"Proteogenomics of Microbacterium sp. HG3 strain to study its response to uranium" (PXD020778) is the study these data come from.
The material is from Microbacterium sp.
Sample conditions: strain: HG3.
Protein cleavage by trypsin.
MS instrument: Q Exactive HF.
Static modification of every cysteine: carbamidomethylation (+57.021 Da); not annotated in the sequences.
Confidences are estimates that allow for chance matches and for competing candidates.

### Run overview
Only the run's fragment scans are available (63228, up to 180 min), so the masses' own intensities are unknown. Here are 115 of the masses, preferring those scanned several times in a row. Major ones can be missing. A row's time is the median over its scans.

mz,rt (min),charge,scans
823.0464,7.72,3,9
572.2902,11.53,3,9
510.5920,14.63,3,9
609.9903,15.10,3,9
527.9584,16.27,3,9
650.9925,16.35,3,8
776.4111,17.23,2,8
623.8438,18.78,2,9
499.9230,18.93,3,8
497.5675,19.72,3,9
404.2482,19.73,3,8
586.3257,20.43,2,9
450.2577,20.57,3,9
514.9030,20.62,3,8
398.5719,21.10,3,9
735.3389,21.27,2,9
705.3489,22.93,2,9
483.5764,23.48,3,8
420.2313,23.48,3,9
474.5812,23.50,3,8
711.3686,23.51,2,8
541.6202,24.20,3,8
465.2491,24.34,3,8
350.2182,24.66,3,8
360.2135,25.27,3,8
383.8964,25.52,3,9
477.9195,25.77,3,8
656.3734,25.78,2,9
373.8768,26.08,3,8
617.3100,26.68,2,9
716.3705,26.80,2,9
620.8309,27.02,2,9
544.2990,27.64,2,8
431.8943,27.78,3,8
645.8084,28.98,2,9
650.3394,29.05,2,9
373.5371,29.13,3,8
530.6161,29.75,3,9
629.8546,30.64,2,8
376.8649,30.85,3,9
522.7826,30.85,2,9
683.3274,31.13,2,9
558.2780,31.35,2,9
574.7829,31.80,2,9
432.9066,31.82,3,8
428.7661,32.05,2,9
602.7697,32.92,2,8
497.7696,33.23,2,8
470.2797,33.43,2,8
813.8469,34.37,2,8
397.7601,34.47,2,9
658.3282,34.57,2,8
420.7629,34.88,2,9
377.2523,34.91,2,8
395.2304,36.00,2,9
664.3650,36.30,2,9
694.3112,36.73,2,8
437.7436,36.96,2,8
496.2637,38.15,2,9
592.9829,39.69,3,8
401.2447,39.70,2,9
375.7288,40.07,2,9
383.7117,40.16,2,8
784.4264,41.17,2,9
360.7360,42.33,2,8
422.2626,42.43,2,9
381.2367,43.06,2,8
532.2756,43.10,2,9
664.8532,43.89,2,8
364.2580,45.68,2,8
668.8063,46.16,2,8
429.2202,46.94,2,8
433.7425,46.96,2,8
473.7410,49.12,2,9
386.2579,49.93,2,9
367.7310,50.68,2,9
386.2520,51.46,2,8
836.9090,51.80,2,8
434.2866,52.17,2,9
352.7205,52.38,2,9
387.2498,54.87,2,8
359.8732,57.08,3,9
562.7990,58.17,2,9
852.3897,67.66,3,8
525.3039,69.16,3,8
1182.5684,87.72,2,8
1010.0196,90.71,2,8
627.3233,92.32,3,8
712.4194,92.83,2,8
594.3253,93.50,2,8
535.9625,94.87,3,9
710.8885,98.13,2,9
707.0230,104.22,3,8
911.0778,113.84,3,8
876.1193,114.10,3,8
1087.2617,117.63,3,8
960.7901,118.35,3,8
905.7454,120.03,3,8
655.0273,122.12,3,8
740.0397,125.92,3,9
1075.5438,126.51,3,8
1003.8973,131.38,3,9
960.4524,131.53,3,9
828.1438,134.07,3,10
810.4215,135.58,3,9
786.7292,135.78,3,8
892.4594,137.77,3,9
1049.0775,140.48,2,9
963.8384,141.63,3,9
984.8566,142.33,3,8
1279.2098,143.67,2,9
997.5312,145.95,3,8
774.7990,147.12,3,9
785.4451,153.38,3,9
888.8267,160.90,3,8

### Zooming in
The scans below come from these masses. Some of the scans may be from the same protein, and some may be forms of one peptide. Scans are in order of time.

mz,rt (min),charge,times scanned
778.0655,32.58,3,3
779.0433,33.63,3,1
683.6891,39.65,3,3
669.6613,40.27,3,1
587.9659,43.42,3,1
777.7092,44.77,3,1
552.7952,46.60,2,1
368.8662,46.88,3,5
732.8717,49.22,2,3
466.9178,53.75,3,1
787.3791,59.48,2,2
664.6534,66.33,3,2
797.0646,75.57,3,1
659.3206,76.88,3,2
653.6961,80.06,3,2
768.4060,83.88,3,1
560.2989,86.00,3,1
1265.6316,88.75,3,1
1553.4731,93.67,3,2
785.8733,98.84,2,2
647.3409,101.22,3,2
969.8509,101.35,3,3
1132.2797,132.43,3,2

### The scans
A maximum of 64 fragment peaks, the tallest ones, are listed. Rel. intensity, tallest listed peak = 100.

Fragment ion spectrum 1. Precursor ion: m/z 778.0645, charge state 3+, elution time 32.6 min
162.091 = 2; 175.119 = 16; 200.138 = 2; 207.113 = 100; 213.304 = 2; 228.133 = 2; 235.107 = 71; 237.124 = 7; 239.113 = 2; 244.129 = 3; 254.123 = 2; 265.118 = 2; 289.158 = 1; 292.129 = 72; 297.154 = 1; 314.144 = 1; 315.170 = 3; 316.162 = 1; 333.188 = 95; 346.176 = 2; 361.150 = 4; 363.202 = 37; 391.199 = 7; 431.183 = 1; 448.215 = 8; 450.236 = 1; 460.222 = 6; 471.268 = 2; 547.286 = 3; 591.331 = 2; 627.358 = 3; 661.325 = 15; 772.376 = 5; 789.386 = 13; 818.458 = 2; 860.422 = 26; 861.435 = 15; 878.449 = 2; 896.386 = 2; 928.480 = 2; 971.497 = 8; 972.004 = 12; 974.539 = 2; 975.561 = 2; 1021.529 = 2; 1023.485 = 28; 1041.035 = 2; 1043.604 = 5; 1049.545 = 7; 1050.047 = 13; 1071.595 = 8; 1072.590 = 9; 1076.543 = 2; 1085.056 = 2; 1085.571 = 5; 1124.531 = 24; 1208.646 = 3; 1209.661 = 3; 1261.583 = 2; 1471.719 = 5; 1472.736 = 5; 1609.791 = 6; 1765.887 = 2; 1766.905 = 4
What each peak is:
- y1+ +R, 175.119
- y3+ +GT, 333.188
- y4+ +D, 448.215
- y5+ +V, 547.286
- y6+ +N, 661.325
- y7+ +Q, 789.386
- y8+ +A, 860.422
- y9+ +Y, 1023.485
- y10+ +T, 1124.531
- y11+ +H, 1261.583
- y13+ +PL, 1471.719
- y15++ +QR, 878.449
- y17++ +SV, 971.497
- y19++ +GV, 1049.545
- y20++ +A, 1085.056
- b2+ +YA, 235.107
- b3+ +G, 292.129
- b4+ +V, 391.199
- b10+, 1071.595
- b11+ +H, 1208.646
- y3-NH3+, 316.162
- y4-NH3+, 431.183
- y19-NH3++, 1041.035
- y20-NH3++, 1076.543
- b5-H2O+, 460.222
- a2+, 207.113
- a4+, 363.202
- a10+, 1043.604
- VQ-CO internal, 200.138
- VQ internal, 228.133
- TY-CO internal, 237.124
- HT internal, 239.113
- GVS internal, 244.129
- TY internal, 265.118
- AQN internal, 314.144
- SVQR internal, 471.268
- y17++ M+1, 972.004
- y19++ M+1, 1050.047
- b10+ M+1, 1072.590
Rank 1: YAGVSVQRPLHTYAQNVDGTR (0.99)

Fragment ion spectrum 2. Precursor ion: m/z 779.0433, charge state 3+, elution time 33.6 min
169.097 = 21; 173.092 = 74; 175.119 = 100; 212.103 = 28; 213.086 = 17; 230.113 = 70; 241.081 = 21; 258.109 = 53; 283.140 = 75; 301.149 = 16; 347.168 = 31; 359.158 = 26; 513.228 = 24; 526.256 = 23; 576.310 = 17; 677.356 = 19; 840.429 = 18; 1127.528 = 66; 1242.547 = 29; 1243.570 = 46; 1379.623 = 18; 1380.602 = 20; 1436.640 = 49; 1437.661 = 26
What each peak is:
- y1+ +R, 175.119
- y3+ +GD, 347.168
- y5+ +TK, 576.310
- y6+ +T, 677.356
- y7+ +Y, 840.429
- y10+ +TGE, 1127.528
- y11+ +D, 1242.547
- y12+ +H, 1379.623
- y13+ +G, 1436.640
- b2+ +AT, 173.092
- b3+ +Q, 301.149
- b3-H2O+, 283.140
- b5-H2O+, 513.228
- TQ-H2O internal, 212.103
- TQ internal, 230.113
- QE internal, 258.109
- TQE internal, 359.158
Rank 1: ATQETIAALGHDTGEYTTKGDR (0.99)

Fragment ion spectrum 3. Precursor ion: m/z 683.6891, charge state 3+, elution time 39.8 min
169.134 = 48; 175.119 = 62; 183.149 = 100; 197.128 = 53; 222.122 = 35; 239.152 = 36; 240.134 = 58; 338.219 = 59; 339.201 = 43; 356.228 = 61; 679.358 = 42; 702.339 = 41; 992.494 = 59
What each peak is:
- y1+ +R, 175.119
- y5+, 679.358
- y8+ +PTD, 992.494
- b3+ +KQV, 356.228
- b2-H2O+, 239.152
- b2-NH3+, 240.134
- b3-H2O+, 338.219
- b3-NH3+, 339.201
- VP-CO internal, 169.134
- VP internal, 197.128
Rank 1: KQVPVLGGYDPTDYGQRR (0.60) or none of these (0.40)

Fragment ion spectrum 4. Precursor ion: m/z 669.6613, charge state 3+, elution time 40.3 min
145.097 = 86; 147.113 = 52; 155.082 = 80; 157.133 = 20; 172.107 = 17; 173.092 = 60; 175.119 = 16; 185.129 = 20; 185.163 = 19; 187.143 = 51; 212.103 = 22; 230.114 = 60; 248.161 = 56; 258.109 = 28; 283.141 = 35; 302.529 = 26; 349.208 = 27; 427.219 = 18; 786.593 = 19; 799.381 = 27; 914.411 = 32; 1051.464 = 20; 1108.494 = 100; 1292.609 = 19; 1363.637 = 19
Against scan 2, the neutral mass is about 328.15 Da lighter. Shared peaks include scan 2's b2+. Moved by the same mass: scan 2's y5+ to 248.161 (y2+ here), y6+ to 349.208 (y3+ here), y10+ to 799.381 (y7+ here), y11+ to 914.411 (y8+ here), y12+ to 1051.464 (y9+ here).
What each peak is:
- y1+ +K, 147.113
- y2+ +T, 248.161
- y3+ +T, 349.208
- y7+, 799.381
- y8+ +D, 914.411
- y9+ +H, 1051.464
- y10+ +G, 1108.494
- y12+ +AL, 1292.609
- y13+ +A, 1363.637
- b2+ +AT, 173.092
- b2-H2O+, 155.082
- b3-H2O+, 283.141
- a2+, 145.097
- IA-CO internal, 157.133
- IA internal, 185.129
- TQ-H2O internal, 212.103
- TQ internal, 230.114
- QE internal, 258.109
Rank 1: ATQETIAALGHDTGEYTTK (0.99)

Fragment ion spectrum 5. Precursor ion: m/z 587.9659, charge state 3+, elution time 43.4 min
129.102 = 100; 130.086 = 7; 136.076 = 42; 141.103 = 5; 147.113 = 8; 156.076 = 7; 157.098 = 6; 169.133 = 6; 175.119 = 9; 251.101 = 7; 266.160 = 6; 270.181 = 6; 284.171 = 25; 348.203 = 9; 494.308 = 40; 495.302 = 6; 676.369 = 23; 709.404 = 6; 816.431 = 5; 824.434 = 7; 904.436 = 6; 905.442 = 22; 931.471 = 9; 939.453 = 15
What each peak is:
- y1+ +K, 147.113
- y2+ +H, 284.171
- y4+ +PL, 494.308
- y6+ +SQ, 709.404
- y7+ +D, 824.434
- y8+ +D, 939.453
- b6+, 676.369
- y1-H2O+, 129.102
- y1-NH3+, 130.086
- y2-H2O+, 266.160
- b3-H2O++, 141.103
- b5-H2O+, 495.302
- GV internal, 157.098
- LGV internal, 270.181
- PLH internal, 348.203
- immonium Y, 136.076
Rank 1: KLGVDYFDDSQPLHK (0.99)

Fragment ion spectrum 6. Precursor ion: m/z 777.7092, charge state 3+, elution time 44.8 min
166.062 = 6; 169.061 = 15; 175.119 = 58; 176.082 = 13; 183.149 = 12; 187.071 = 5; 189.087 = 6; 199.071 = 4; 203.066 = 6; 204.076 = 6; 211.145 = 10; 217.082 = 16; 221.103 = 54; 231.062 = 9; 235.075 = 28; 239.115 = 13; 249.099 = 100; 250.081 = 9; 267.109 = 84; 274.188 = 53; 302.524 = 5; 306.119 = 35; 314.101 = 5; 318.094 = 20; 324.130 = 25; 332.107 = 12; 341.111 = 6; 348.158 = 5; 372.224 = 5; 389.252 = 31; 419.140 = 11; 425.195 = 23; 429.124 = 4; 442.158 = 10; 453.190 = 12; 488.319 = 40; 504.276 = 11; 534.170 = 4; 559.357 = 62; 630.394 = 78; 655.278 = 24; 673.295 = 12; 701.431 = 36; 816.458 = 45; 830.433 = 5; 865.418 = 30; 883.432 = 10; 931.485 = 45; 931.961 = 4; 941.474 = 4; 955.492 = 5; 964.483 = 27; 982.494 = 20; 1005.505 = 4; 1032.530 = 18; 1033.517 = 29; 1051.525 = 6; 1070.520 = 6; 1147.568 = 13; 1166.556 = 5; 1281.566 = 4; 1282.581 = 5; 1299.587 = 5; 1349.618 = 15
What each peak is:
- y1+ +R, 175.119
- y3+ +TI, 389.252
- y4+ +V, 488.319
- y5+ +A, 559.357
- y6+ +A, 630.394
- y7+ +A, 701.431
- y8+ +D, 816.458
- y9+ +D, 931.485
- y10+ +T, 1032.530
- y11+ +D, 1147.568
- y13+ +SD, 1349.618
- b2+ +EG, 187.071
- b7+, 673.295
- b9+ +PI, 883.432
- b10+ +V, 982.494
- b13+ +SDD, 1299.587
- y3-NH3+, 372.224
- b2-H2O+, 169.061
- b4-H2O+, 341.111
- b5-H2O+, 442.158
- b7-H2O+, 655.278
- b9-H2O+, 865.418
- b10-H2O+, 964.483
- b11-H2O+, 1051.525
- b12-H2O+, 1166.556
- b13-H2O+, 1281.566
- PI-CO internal, 183.149
- DT-CO internal, 189.087
- DT-H2O internal, 199.071
- SD internal, 203.066
- PI internal, 211.145
- DT internal, 217.082
- DD internal, 231.062
- DDT-H2O internal, 314.101
- SDD internal, 318.094
- DDT internal, 332.107
- SDDT internal, 419.140
Rank 1: EGGDTGRPIVSDDTDDAAAVTIR (0.99)

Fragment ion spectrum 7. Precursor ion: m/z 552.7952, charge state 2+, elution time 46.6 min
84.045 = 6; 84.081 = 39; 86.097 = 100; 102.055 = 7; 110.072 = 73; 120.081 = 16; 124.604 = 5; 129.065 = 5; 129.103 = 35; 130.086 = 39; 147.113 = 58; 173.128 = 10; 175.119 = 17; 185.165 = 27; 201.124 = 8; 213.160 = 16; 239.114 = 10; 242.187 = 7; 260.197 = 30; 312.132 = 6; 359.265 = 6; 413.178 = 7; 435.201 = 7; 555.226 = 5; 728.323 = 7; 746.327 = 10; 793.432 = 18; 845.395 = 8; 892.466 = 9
What each peak is:
- y1+ +K, 147.113
- y2+ +L, 260.197
- y3+ +V, 359.265
- b3+ +SSH, 312.132
- b4+ +T, 413.178
- b6+ +WF, 746.327
- b7+ +V, 845.395
- y1-H2O+, 129.103
- y1-NH3+, 130.086
- y2-H2O+, 242.187
- VL-CO internal, 185.165
- VL internal, 213.160
- HT internal, 239.114
- TWF internal, 435.201
- immonium K-NH3, 84.081
- immonium L/I, 86.097
- immonium H, 110.072
- immonium F, 120.081
Rank 1: SSHTWFVLK (0.99)

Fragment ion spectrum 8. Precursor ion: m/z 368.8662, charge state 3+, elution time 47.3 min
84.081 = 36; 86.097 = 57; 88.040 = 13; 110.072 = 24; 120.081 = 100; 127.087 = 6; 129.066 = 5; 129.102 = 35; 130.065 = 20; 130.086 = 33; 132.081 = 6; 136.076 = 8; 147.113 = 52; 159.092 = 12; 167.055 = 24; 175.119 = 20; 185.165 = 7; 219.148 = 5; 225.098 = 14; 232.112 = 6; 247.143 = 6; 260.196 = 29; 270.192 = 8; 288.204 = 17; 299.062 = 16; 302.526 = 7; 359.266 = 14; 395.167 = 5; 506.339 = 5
Same neutral mass as scan 7, at another charge. The peaks in common include that scan's y1+, y2+ and y3+.
What each peak is:
- y1+ +K, 147.113
- y2+ +L, 260.196
- y3+ +V, 359.266
- y4+ +F, 506.339
- y1-H2O+, 129.102
- y1-NH3+, 130.086
- b4-H2O+, 395.167
- FV-CO internal, 219.148
- SH internal, 225.098
- FV internal, 247.143
- immonium K-NH3, 84.081
- immonium L/I, 86.097
- immonium H, 110.072
- immonium F, 120.081
- immonium W, 159.092
Rank 1: SSHTWFVLK (0.99)

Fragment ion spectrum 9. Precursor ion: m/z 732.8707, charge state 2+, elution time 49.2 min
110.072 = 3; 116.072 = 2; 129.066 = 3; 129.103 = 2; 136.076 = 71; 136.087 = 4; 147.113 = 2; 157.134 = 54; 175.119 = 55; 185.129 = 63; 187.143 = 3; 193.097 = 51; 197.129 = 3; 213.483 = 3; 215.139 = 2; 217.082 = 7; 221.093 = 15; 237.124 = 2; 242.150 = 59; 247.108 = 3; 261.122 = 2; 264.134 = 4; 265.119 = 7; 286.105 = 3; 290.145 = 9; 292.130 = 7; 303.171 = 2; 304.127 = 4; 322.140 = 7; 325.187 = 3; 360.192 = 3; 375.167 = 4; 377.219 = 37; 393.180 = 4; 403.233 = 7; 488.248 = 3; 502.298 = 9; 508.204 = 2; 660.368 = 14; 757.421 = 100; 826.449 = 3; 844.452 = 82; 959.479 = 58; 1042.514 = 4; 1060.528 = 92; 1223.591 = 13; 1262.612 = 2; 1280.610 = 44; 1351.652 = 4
What each peak is:
- y1+ +R, 175.119
- y2+ +D, 290.145
- y3+ +L, 403.233
- y4+ +V, 502.298
- y6+ +GT, 660.368
- y7+ +P, 757.421
- y8+ +S, 844.452
- y9+ +D, 959.479
- y10+ +T, 1060.528
- y11+ +Y, 1223.591
- y12+ +G, 1280.610
- y13+ +A, 1351.652
- b2+ +LA, 185.129
- b3+ +G, 242.150
- y8-H2O+, 826.449
- y10-H2O+, 1042.514
- y12-H2O+, 1262.612
- b5-H2O+, 488.248
- a2+, 157.134
- AG internal, 129.066
- GY-CO internal, 193.097
- TD internal, 217.082
- GY internal, 221.093
- YT-CO internal, 237.124
- YT-H2O internal, 247.108
- YT internal, 265.119
- AGY internal, 292.130
- GYT-H2O internal, 304.127
- GYT internal, 322.140
- AGYT internal, 393.180
- immonium Y, 136.076
Rank 1: LAGYTDSPGTVLDR (0.99)

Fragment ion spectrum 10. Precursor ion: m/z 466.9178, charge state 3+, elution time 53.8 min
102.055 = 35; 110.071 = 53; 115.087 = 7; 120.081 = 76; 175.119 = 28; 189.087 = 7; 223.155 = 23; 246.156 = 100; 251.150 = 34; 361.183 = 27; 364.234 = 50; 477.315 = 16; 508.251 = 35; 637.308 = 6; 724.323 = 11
What each peak is:
- y1+ +R, 175.119
- y2+ +A, 246.156
- y3+ +D, 361.183
- y4+ +F, 508.251
- y6+ +SE, 724.323
- b3+ +ILH, 364.234
- b4+ +L, 477.315
- TS internal, 189.087
- LH-CO internal, 223.155
- LH internal, 251.150
- immonium E, 102.055
- immonium H, 110.071
- immonium F, 120.081
Rank 1: ILHLPTSEFDAR (0.99)

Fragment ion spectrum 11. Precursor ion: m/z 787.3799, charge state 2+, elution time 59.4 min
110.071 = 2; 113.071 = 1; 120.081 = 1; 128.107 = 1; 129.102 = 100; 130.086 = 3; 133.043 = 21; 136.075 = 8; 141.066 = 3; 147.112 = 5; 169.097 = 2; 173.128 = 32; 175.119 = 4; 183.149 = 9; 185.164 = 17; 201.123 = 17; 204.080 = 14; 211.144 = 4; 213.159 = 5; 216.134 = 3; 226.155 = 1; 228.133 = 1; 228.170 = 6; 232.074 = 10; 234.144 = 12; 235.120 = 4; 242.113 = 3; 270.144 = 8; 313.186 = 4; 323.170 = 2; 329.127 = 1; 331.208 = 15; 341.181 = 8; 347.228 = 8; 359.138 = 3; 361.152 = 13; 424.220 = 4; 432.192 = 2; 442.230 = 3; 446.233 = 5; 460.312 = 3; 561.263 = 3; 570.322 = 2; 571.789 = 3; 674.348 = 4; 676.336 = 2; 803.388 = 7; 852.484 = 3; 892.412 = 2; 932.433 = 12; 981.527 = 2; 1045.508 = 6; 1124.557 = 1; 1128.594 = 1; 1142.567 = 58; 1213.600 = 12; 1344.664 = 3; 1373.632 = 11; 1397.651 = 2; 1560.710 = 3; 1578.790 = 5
What each peak is:
- y1+ +R, 175.119
- y3+ +GV, 331.208
- y4+ +D, 446.233
- y5+ +D, 561.263
- y6+ +I, 674.348
- y7+ +E, 803.388
- y8+ +E, 932.433
- y9+ +I, 1045.508
- y10+ +P, 1142.567
- y10++, 571.789
- y11+ +A, 1213.600
- y12+ +C, 1373.632
- b2+ +TV, 201.123
- b3+ +C, 361.152
- b4+ +A, 432.192
- y10-H2O+, 1124.557
- a2+, 173.128
- AP internal, 169.097
- PI-CO internal, 183.149
- CA-CO internal, 204.080
- PI internal, 211.144
- CA internal, 232.074
- CAP internal, 329.127
- immonium C(cam), 133.043
Rank 1: TVCAPIEEIDDGVR (0.99)

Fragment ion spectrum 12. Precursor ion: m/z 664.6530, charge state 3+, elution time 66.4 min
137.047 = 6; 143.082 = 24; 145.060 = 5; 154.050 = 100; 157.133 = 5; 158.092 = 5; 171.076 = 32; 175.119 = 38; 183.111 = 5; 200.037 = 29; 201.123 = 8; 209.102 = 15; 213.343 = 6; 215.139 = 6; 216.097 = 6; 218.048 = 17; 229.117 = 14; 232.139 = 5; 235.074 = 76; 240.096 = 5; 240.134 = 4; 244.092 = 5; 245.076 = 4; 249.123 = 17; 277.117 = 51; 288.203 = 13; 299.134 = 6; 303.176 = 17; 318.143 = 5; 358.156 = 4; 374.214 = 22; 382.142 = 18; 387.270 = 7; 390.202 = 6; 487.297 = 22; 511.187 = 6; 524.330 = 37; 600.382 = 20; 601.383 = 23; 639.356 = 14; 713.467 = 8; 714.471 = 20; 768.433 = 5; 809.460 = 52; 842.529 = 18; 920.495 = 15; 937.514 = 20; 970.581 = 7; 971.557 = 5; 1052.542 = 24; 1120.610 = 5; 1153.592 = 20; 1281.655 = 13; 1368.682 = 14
What each peak is:
- y1+ +R, 175.119
- y2+ +L, 288.203
- y3+ +V, 387.270
- y4+ +H, 524.330
- y5+ +D, 639.356
- y7+ +GL, 809.460
- y8+ +Q, 937.514
- y9+ +D, 1052.542
- y10+ +T, 1153.592
- y12+ +GA, 1281.655
- y13+ +S, 1368.682
- b2+ +SM[Oxidation], 235.074
- b3+ +F, 382.142
- b4+ +E, 511.187
- y1-NH3+, 158.092
- y8-NH3+, 920.495
- b2-CH4SO+, 171.076
- b3-CH4SO+, 318.143
- SGA internal, 216.097
- FEL internal, 390.202
Rank 1: SM[Oxidation]FELSGATDQGLDHVLR (0.99)

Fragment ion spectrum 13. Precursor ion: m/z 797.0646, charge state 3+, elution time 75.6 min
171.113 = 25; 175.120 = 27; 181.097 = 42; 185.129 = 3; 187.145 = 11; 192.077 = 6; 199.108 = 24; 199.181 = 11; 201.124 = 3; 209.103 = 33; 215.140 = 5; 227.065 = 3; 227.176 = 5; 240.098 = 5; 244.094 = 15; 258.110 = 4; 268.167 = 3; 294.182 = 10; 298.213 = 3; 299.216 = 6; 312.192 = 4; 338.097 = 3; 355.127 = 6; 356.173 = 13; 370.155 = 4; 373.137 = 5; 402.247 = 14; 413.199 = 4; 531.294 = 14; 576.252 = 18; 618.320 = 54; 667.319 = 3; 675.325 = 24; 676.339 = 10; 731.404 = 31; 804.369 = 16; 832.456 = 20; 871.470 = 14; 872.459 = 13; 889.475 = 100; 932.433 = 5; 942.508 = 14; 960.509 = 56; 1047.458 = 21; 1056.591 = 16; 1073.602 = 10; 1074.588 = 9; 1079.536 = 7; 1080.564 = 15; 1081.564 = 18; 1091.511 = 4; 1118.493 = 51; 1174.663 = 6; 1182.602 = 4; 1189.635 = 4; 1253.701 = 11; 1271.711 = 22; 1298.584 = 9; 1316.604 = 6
What each peak is:
- y1+ +R, 175.120
- y3+ +NL, 402.247
- y4+ +E, 531.294
- y5+ +S, 618.320
- y6+ +L, 731.404
- y7+ +T, 832.456
- y8+ +G, 889.475
- y9+ +A, 960.509
- y10+ +L, 1073.602
- y11+ +T, 1174.663
- y12+ +P, 1271.711
- b2+ +AH, 209.103
- b3+ +F, 356.173
- b4+ +G, 413.199
- b5+ +Y, 576.252
- b6+ +V, 675.325
- b7+ +E, 804.369
- b8+ +Q, 932.433
- b9+ +D, 1047.458
- b10+ +A, 1118.493
- b12+ +PT, 1316.604
- y8-H2O+, 871.470
- y8-NH3+, 872.459
- y9-H2O+, 942.508
- y12-H2O+, 1253.701
- b12-H2O+, 1298.584
- PT-CO internal, 171.113
- PT-H2O internal, 181.097
- LA internal, 185.129
- TL-CO internal, 187.145
- PT internal, 199.108
- LS internal, 201.124
- TL internal, 215.140
- EQ-H2O internal, 240.098
- QD internal, 244.094
- EQ internal, 258.110
- PTL-H2O internal, 294.182
- PTL internal, 312.192
- EQD-H2O internal, 355.127
- EQD internal, 373.137
Rank 1: AHFGYVEQDAPTLAGTLSENLR (0.99)

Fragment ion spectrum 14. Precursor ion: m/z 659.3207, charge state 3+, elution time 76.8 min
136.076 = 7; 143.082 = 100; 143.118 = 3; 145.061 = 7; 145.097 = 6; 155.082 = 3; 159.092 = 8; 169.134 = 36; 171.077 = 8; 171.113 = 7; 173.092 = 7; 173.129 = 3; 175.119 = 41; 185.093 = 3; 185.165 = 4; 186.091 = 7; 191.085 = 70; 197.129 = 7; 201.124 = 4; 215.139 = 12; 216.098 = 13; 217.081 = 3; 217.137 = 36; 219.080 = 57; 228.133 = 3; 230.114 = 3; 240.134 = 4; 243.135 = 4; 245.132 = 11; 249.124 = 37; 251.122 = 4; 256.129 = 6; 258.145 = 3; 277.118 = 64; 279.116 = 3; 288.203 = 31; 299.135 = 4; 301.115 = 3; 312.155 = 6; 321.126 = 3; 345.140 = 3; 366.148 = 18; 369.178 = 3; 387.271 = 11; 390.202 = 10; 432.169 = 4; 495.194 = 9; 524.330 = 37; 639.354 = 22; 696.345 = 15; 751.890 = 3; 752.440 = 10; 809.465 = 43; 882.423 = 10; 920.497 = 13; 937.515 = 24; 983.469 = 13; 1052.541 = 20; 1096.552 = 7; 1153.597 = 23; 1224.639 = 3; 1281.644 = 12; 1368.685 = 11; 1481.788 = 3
Compared with scan 12, this peptide measures about 16.00 Da lighter. The peaks in common include scan 12's y4+, y5+, y7+, y8+, y9+, y10+, y12+ and y13+. Moved by the same mass: that scan's b2+ to 219.080, b3+ to 366.148, b4+ to 495.194.
What each peak is:
- y1+ +R, 175.119
- y2+ +L, 288.203
- y3+ +V, 387.271
- y4+ +H, 524.330
- y5+ +D, 639.354
- y6+ +L, 752.440
- y7+ +G, 809.465
- y8+ +Q, 937.515
- y9+ +D, 1052.541
- y10+ +T, 1153.597
- y11+ +A, 1224.639
- y12+ +G, 1281.644
- y13+ +S, 1368.685
- y14+ +L, 1481.788
- b2+ +SM, 219.080
- b3+ +F, 366.148
- b4+ +E, 495.194
- y8-NH3+, 920.497
- a2+, 191.085
- SG internal, 145.061
- AT-CO internal, 145.097
- AT-H2O internal, 155.082
- AT internal, 173.092
- LS-CO internal, 173.129
- LS internal, 201.124
- EL-CO internal, 215.139
- SGA internal, 216.098
- TD internal, 217.081
- GAT internal, 230.114
- LSG-H2O internal, 240.134
- EL internal, 243.135
- FE-CO internal, 249.124
- MF-CO internal, 251.122
- LSG internal, 258.145
- FE internal, 277.118
- MF internal, 279.116
- DQG internal, 301.115
- TDQ internal, 345.140
- FEL internal, 390.202
Rank 1: SMFELSGATDQGLDHVLR (0.99)
Probable co-eluting peptide: LGLGPESNLLTWGPEHTR (3+), giving b2+ 171.113, y6+ 696.345, y7+ 882.423, y8+ 983.469, y9+ 1096.552

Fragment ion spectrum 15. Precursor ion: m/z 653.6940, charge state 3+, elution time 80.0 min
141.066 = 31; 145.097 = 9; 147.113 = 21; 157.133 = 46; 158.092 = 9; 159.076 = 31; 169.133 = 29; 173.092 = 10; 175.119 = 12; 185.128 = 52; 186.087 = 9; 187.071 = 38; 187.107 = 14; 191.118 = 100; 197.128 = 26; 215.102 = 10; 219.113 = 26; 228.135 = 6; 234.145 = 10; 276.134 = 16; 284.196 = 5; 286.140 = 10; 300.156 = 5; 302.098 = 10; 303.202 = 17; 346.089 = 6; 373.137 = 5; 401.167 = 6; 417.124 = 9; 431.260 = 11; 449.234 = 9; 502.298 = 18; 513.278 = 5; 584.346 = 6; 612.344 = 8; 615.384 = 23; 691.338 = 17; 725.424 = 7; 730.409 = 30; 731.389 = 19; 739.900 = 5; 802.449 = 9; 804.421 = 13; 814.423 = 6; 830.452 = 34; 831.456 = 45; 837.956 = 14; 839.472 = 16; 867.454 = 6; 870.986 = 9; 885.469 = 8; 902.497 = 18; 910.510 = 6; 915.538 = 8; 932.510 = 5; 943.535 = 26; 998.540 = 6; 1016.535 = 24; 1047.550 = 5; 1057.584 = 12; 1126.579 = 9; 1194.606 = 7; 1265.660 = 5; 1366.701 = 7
What each peak is:
- y1+ +K, 147.113
- y3+ +GV, 303.202
- y4+ +Q, 431.260
- y5+ +A, 502.298
- y6+ +L, 615.384
- y7+ +D, 730.409
- y8+ +T, 831.456
- y9+ +A, 902.497
- y10+ +N, 1016.535
- y17++, 870.986
- b2+ +AF, 219.113
- b3+ +G, 276.134
- b7+, 731.389
- b8+ +V, 830.452
- b9+ +I, 943.535
- b10+ +N, 1057.584
- y8-NH3+, 814.423
- y9-NH3+, 885.469
- a2+, 191.118
- a9+, 915.538
- AT-CO internal, 145.097
- AI-CO internal, 157.133
- NA-CO internal, 158.092
- AT internal, 173.092
- AI internal, 185.128
- NA internal, 186.087
- DV-CO internal, 187.107
- DV internal, 215.102
- IN internal, 228.135
- DLA internal, 300.156
Rank 1: AFGAIRDVINATDLAQGVK (0.99)

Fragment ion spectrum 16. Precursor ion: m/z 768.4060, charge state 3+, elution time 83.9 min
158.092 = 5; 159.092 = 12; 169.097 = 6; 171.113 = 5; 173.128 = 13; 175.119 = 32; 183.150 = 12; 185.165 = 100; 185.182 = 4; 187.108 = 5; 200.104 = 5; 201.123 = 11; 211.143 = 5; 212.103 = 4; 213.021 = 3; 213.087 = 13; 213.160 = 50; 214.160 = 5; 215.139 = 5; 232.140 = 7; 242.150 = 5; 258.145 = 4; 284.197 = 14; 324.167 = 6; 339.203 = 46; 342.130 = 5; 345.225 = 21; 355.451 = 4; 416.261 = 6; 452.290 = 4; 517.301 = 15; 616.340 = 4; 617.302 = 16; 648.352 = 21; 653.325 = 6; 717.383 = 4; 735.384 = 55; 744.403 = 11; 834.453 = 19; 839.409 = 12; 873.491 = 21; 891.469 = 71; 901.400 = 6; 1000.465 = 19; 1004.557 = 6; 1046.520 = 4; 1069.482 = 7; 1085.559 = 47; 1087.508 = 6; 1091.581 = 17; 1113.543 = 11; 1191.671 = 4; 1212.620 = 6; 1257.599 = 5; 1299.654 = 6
What each peak is:
- y1+ +R, 175.119
- y2+ +G, 232.140
- y3+ +L, 345.225
- y4+ +A, 416.261
- y5+ +T, 517.301
- y6+ +M, 648.352
- y7+ +S, 735.384
- y8+ +V, 834.453
- y9+ +G, 891.469
- y10+ +L, 1004.557
- y11+ +S, 1091.581
- b2+ +LV, 213.160
- b3+ +A, 284.197
- b9+, 1000.465
- b10+ +I, 1113.543
- b11+ +V, 1212.620
- b12+ +S, 1299.654
- y1-NH3+, 158.092
- y7-H2O+, 717.383
- a2+, 185.165
- a10+, 1085.559
- VS-H2O internal, 169.097
- VA internal, 171.113
- SL-CO internal, 173.128
- VS internal, 187.108
- SL internal, 201.123
- ALG internal, 242.150
- VAS internal, 258.145
Rank 1: LVASDNDREIVSLGVSMTALGR (0.99)

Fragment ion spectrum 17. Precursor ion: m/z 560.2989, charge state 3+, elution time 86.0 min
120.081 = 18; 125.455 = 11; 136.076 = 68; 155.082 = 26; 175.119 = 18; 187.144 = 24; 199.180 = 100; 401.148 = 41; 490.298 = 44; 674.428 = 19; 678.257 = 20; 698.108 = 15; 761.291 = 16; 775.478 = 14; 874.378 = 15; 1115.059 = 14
What each peak is:
- y1+ +R, 175.119
- y4+ +TLT, 490.298
- y6+ +IA, 674.428
- y7+ +T, 775.478
- a2+, 199.180
- PG internal, 155.082
- PGMD internal, 401.148
- immonium Y, 136.076
Rank 1: LIPGMDGGYTIATLTR (0.90)

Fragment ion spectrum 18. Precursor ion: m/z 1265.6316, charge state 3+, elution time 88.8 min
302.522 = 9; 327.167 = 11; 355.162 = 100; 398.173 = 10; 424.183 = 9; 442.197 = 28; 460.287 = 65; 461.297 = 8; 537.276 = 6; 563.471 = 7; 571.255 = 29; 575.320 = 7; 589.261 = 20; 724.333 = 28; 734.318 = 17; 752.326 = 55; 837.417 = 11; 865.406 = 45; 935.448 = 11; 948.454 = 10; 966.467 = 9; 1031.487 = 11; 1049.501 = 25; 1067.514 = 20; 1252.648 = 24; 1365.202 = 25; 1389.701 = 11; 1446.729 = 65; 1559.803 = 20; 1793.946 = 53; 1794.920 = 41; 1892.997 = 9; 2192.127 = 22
What each peak is:
- y4+, 460.287
- y5+ +D, 575.320
- y12+, 1252.648
- y13+ +H, 1389.701
- y14+ +G, 1446.729
- y15+ +I, 1559.803
- y17+ +PH, 1793.946
- y18+ +V, 1892.997
- y21+ +PSD, 2192.127
- b4+, 355.162
- b5+ +S, 442.197
- b6+ +F, 589.261
- b7+ +Y, 752.326
- b8+ +I, 865.406
- b9+ +T, 966.467
- b10+ +T, 1067.514
- b5-H2O+, 424.183
- b6-H2O+, 571.255
- b7-H2O+, 734.318
- b9-H2O+, 948.454
- b10-H2O+, 1049.501
- a4+, 327.167
- a7+, 724.333
- a8+, 837.417
- SFY internal, 398.173
Rank 1: PAGESFYITTPIYYPSDVPHIGHGYTSVAVDTLAR (0.90)

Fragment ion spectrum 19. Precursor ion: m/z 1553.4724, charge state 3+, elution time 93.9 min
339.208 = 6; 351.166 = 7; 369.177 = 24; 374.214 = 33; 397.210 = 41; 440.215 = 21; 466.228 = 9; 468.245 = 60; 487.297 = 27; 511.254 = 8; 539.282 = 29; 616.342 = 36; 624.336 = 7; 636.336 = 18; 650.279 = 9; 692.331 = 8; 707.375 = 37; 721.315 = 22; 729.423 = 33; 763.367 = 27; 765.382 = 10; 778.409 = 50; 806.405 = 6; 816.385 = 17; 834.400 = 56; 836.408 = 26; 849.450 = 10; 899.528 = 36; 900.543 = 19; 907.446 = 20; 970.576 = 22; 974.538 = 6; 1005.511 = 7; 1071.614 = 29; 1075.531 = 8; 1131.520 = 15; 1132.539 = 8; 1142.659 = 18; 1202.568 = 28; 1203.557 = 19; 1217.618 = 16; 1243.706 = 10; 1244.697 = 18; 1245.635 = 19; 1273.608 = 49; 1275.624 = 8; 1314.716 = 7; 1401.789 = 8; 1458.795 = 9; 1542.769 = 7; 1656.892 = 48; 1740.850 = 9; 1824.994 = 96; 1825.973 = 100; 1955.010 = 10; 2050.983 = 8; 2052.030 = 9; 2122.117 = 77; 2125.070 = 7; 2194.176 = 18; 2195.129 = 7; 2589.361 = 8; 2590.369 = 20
What each peak is: none
Rank 1: unknown

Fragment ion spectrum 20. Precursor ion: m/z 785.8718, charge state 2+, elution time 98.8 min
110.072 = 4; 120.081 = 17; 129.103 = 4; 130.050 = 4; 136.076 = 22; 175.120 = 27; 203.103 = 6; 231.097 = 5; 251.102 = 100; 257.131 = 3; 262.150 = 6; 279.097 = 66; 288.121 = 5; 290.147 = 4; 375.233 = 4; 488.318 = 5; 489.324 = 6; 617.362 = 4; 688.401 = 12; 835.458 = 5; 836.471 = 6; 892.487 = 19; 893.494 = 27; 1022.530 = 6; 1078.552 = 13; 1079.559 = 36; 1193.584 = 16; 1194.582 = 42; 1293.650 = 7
What each peak is:
- y1+ +R, 175.120
- y2+ +S, 262.150
- y3+ +L, 375.233
- y4+ +L, 488.318
- y5+ +E, 617.362
- y6+ +A, 688.401
- y7+ +F, 835.458
- y8+ +G, 892.487
- y10+ +GE, 1078.552
- y11+ +D, 1193.584
- b2+ +DY, 279.097
- a2+, 251.102
- immonium F, 120.081
- immonium Y, 136.076
Rank 1: DYVDGEGFAELLSR (0.99)

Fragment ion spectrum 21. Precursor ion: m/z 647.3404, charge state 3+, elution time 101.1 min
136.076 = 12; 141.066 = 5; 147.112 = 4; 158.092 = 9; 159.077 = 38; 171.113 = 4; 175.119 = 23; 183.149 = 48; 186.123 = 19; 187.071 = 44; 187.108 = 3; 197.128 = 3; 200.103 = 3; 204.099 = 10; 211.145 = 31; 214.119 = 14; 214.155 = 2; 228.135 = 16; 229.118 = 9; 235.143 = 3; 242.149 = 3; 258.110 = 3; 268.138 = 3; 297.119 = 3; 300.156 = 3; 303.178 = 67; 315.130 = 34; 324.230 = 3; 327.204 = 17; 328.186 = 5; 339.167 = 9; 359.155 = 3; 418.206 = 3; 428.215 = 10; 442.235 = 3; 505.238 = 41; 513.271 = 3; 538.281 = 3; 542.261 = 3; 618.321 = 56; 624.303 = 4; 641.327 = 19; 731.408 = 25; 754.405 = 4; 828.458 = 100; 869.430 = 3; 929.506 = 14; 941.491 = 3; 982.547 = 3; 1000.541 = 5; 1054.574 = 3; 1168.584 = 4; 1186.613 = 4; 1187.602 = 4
What each peak is:
- y1+ +R, 175.119
- y3+ +GA, 303.178
- y4+ +D, 418.206
- y5+ +S, 505.238
- y6+ +L, 618.321
- y7+ +L, 731.408
- y8+ +P, 828.458
- y9+ +T, 929.506
- y10+ +A, 1000.541
- y12+ +DA, 1186.613
- b2+ +DA, 187.071
- b3+ +Q, 315.130
- b4+ +L, 428.215
- b5+ +N, 542.261
- b6+ +V, 641.327
- b7+ +L, 754.405
- b8+ +D, 869.430
- y1-NH3+, 158.092
- y12-H2O+, 1168.584
- b3-H2O+, 297.119
- b6-NH3+, 624.303
- a2+, 159.077
- PL-CO internal, 183.149
- NV-CO internal, 186.123
- AQ internal, 200.103
- PL internal, 211.145
- NV internal, 214.119
- QL-CO internal, 214.155
- LN internal, 228.135
- LD internal, 229.118
- QL internal, 242.149
- DAA internal, 258.110
- LDA internal, 300.156
- PLL internal, 324.230
- LNV internal, 327.204
- VLD internal, 328.186
- DAAT internal, 359.155
Rank 1: DAQLNVLDAATPLLSDGAR (0.99)

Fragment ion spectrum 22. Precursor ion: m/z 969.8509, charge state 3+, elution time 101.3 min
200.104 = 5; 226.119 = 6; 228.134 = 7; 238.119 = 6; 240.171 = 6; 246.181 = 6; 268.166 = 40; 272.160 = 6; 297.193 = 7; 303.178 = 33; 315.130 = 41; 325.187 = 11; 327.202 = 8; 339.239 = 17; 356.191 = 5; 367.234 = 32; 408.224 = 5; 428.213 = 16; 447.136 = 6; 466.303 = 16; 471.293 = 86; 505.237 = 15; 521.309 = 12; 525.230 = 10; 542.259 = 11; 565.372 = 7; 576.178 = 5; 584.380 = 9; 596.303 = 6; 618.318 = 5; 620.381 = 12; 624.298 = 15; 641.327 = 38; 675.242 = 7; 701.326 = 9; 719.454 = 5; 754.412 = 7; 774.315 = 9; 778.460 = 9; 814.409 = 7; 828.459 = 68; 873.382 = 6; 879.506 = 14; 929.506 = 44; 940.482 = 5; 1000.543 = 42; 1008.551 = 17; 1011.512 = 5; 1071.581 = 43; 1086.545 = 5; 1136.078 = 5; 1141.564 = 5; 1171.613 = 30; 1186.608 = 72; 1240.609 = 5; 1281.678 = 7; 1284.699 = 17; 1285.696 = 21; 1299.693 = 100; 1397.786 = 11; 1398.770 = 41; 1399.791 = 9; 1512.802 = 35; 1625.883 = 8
What each peak is:
- y2+ +VK, 246.181
- y5+ +PGA, 471.293
- y6+ +I, 584.380
- y8+ +GH, 778.460
- y9+ +T, 879.506
- y10+ +E, 1008.551
- y11+ +Y, 1171.613
- y12+ +L, 1284.699
- y13+ +L, 1397.786
- b3+ +LGT, 272.160
- b5-H2O+, 408.224
- b6-H2O+, 521.309
- b7-H2O+, 620.381
- b8-H2O+, 719.454
- PGA internal, 226.119
- GAV internal, 228.134
- PGL internal, 268.166
- PGAV internal, 325.187
- PGLV internal, 367.234
- SDED internal, 447.136
- PGLVV internal, 466.303
- PGLVVV internal, 565.372
- y12+ M+1, 1285.696
Rank 1: LGTPGLVVVESDEDVLLYETGHIPGAVK (0.90)

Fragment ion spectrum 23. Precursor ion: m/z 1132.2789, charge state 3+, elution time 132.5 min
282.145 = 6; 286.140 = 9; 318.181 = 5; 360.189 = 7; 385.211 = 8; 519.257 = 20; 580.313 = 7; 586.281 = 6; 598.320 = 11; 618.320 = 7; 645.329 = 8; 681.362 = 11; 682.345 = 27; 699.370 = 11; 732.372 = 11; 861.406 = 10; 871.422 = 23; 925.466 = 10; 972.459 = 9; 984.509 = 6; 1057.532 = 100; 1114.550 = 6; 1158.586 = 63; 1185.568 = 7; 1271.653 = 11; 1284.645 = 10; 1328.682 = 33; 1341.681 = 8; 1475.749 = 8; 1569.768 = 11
What each peak is: none
Rank 1: no confident match

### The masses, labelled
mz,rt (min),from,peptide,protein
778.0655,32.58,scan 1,YAGVSVQRPLHTYAQNVDGTR,-
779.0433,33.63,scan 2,ATQETIAALGHDTGEYTTKGDR,flgN
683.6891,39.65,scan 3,KQVPVLGGYDPTDYGQRR (uncertain),-
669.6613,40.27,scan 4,ATQETIAALGHDTGEYTTK,flgN
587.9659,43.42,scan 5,KLGVDYFDDSQPLHK,-
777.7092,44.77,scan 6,EGGDTGRPIVSDDTDDAAAVTIR,-
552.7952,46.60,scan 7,SSHTWFVLK,a variant or close relative of Sulfurtransferase (A0ACD4BAV4)
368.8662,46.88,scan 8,SSHTWFVLK,a variant or close relative of Sulfurtransferase (A0ACD4BAV4)
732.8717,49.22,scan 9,LAGYTDSPGTVLDR,Glycosyltransferase (A0AAD3ZY34)
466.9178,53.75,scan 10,ILHLPTSEFDAR,ABC transporter ATP-binding protein (A0AAJ5V975)
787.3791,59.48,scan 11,TVCAPIEEIDDGVR,-
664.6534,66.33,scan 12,SM[Oxidation]FELSGATDQGLDHVLR,-
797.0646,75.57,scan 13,AHFGYVEQDAPTLAGTLSENLR,a variant or close relative of ABC transporter ATP-binding protein (A0AAJ5V975)
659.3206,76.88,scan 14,SMFELSGATDQGLDHVLR,-
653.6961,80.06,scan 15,AFGAIRDVINATDLAQGVK,Asp23/Gls24 family envelope stress response protein (A0AAD3ZZ12)
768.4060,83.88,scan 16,LVASDNDREIVSLGVSMTALGR,-
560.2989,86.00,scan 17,LIPGMDGGYTIATLTR,Glycosyltransferase (A0AAD3ZY34)
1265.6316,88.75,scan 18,PAGESFYITTPIYYPSDVPHIGHGYTSVAVDTLAR,-
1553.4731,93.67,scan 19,unassigned,-
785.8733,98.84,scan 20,DYVDGEGFAELLSR,Sulfurtransferase (A0ACD4BAV4)
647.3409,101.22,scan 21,DAQLNVLDAATPLLSDGAR,-
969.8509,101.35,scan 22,LGTPGLVVVESDEDVLLYETGHIPGAVK,Sulfurtransferase (A0ACD4BAV4)
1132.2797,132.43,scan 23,unassigned,-

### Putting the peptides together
- Scans 2 and 4: 2 peptides of Flagellar export chaperone FlgN (flgN, A0AAJ5VCZ5, Microbacterium maritypicum). These scans cover residues 126-147 of its 160 residues.
- Scans 7, 8, 20 and 22: 3 peptides of Sulfurtransferase (NMQ05_08525, A0ACD4BAV4, Microbacterium maritypicum) or of its close relatives.
- Scans 9 and 17: 2 peptides of Glycosyltransferase (F6W70_14285, A0AAD3ZY34, Microbacterium maritypicum). These scans cover residues 27-42 and 347-360 of its 468 residues.
- Scans 10 and 13: 2 peptides of ABC transporter ATP-binding protein (PWF71_11695, A0AAJ5V975, Microbacterium maritypicum) or of its close relatives.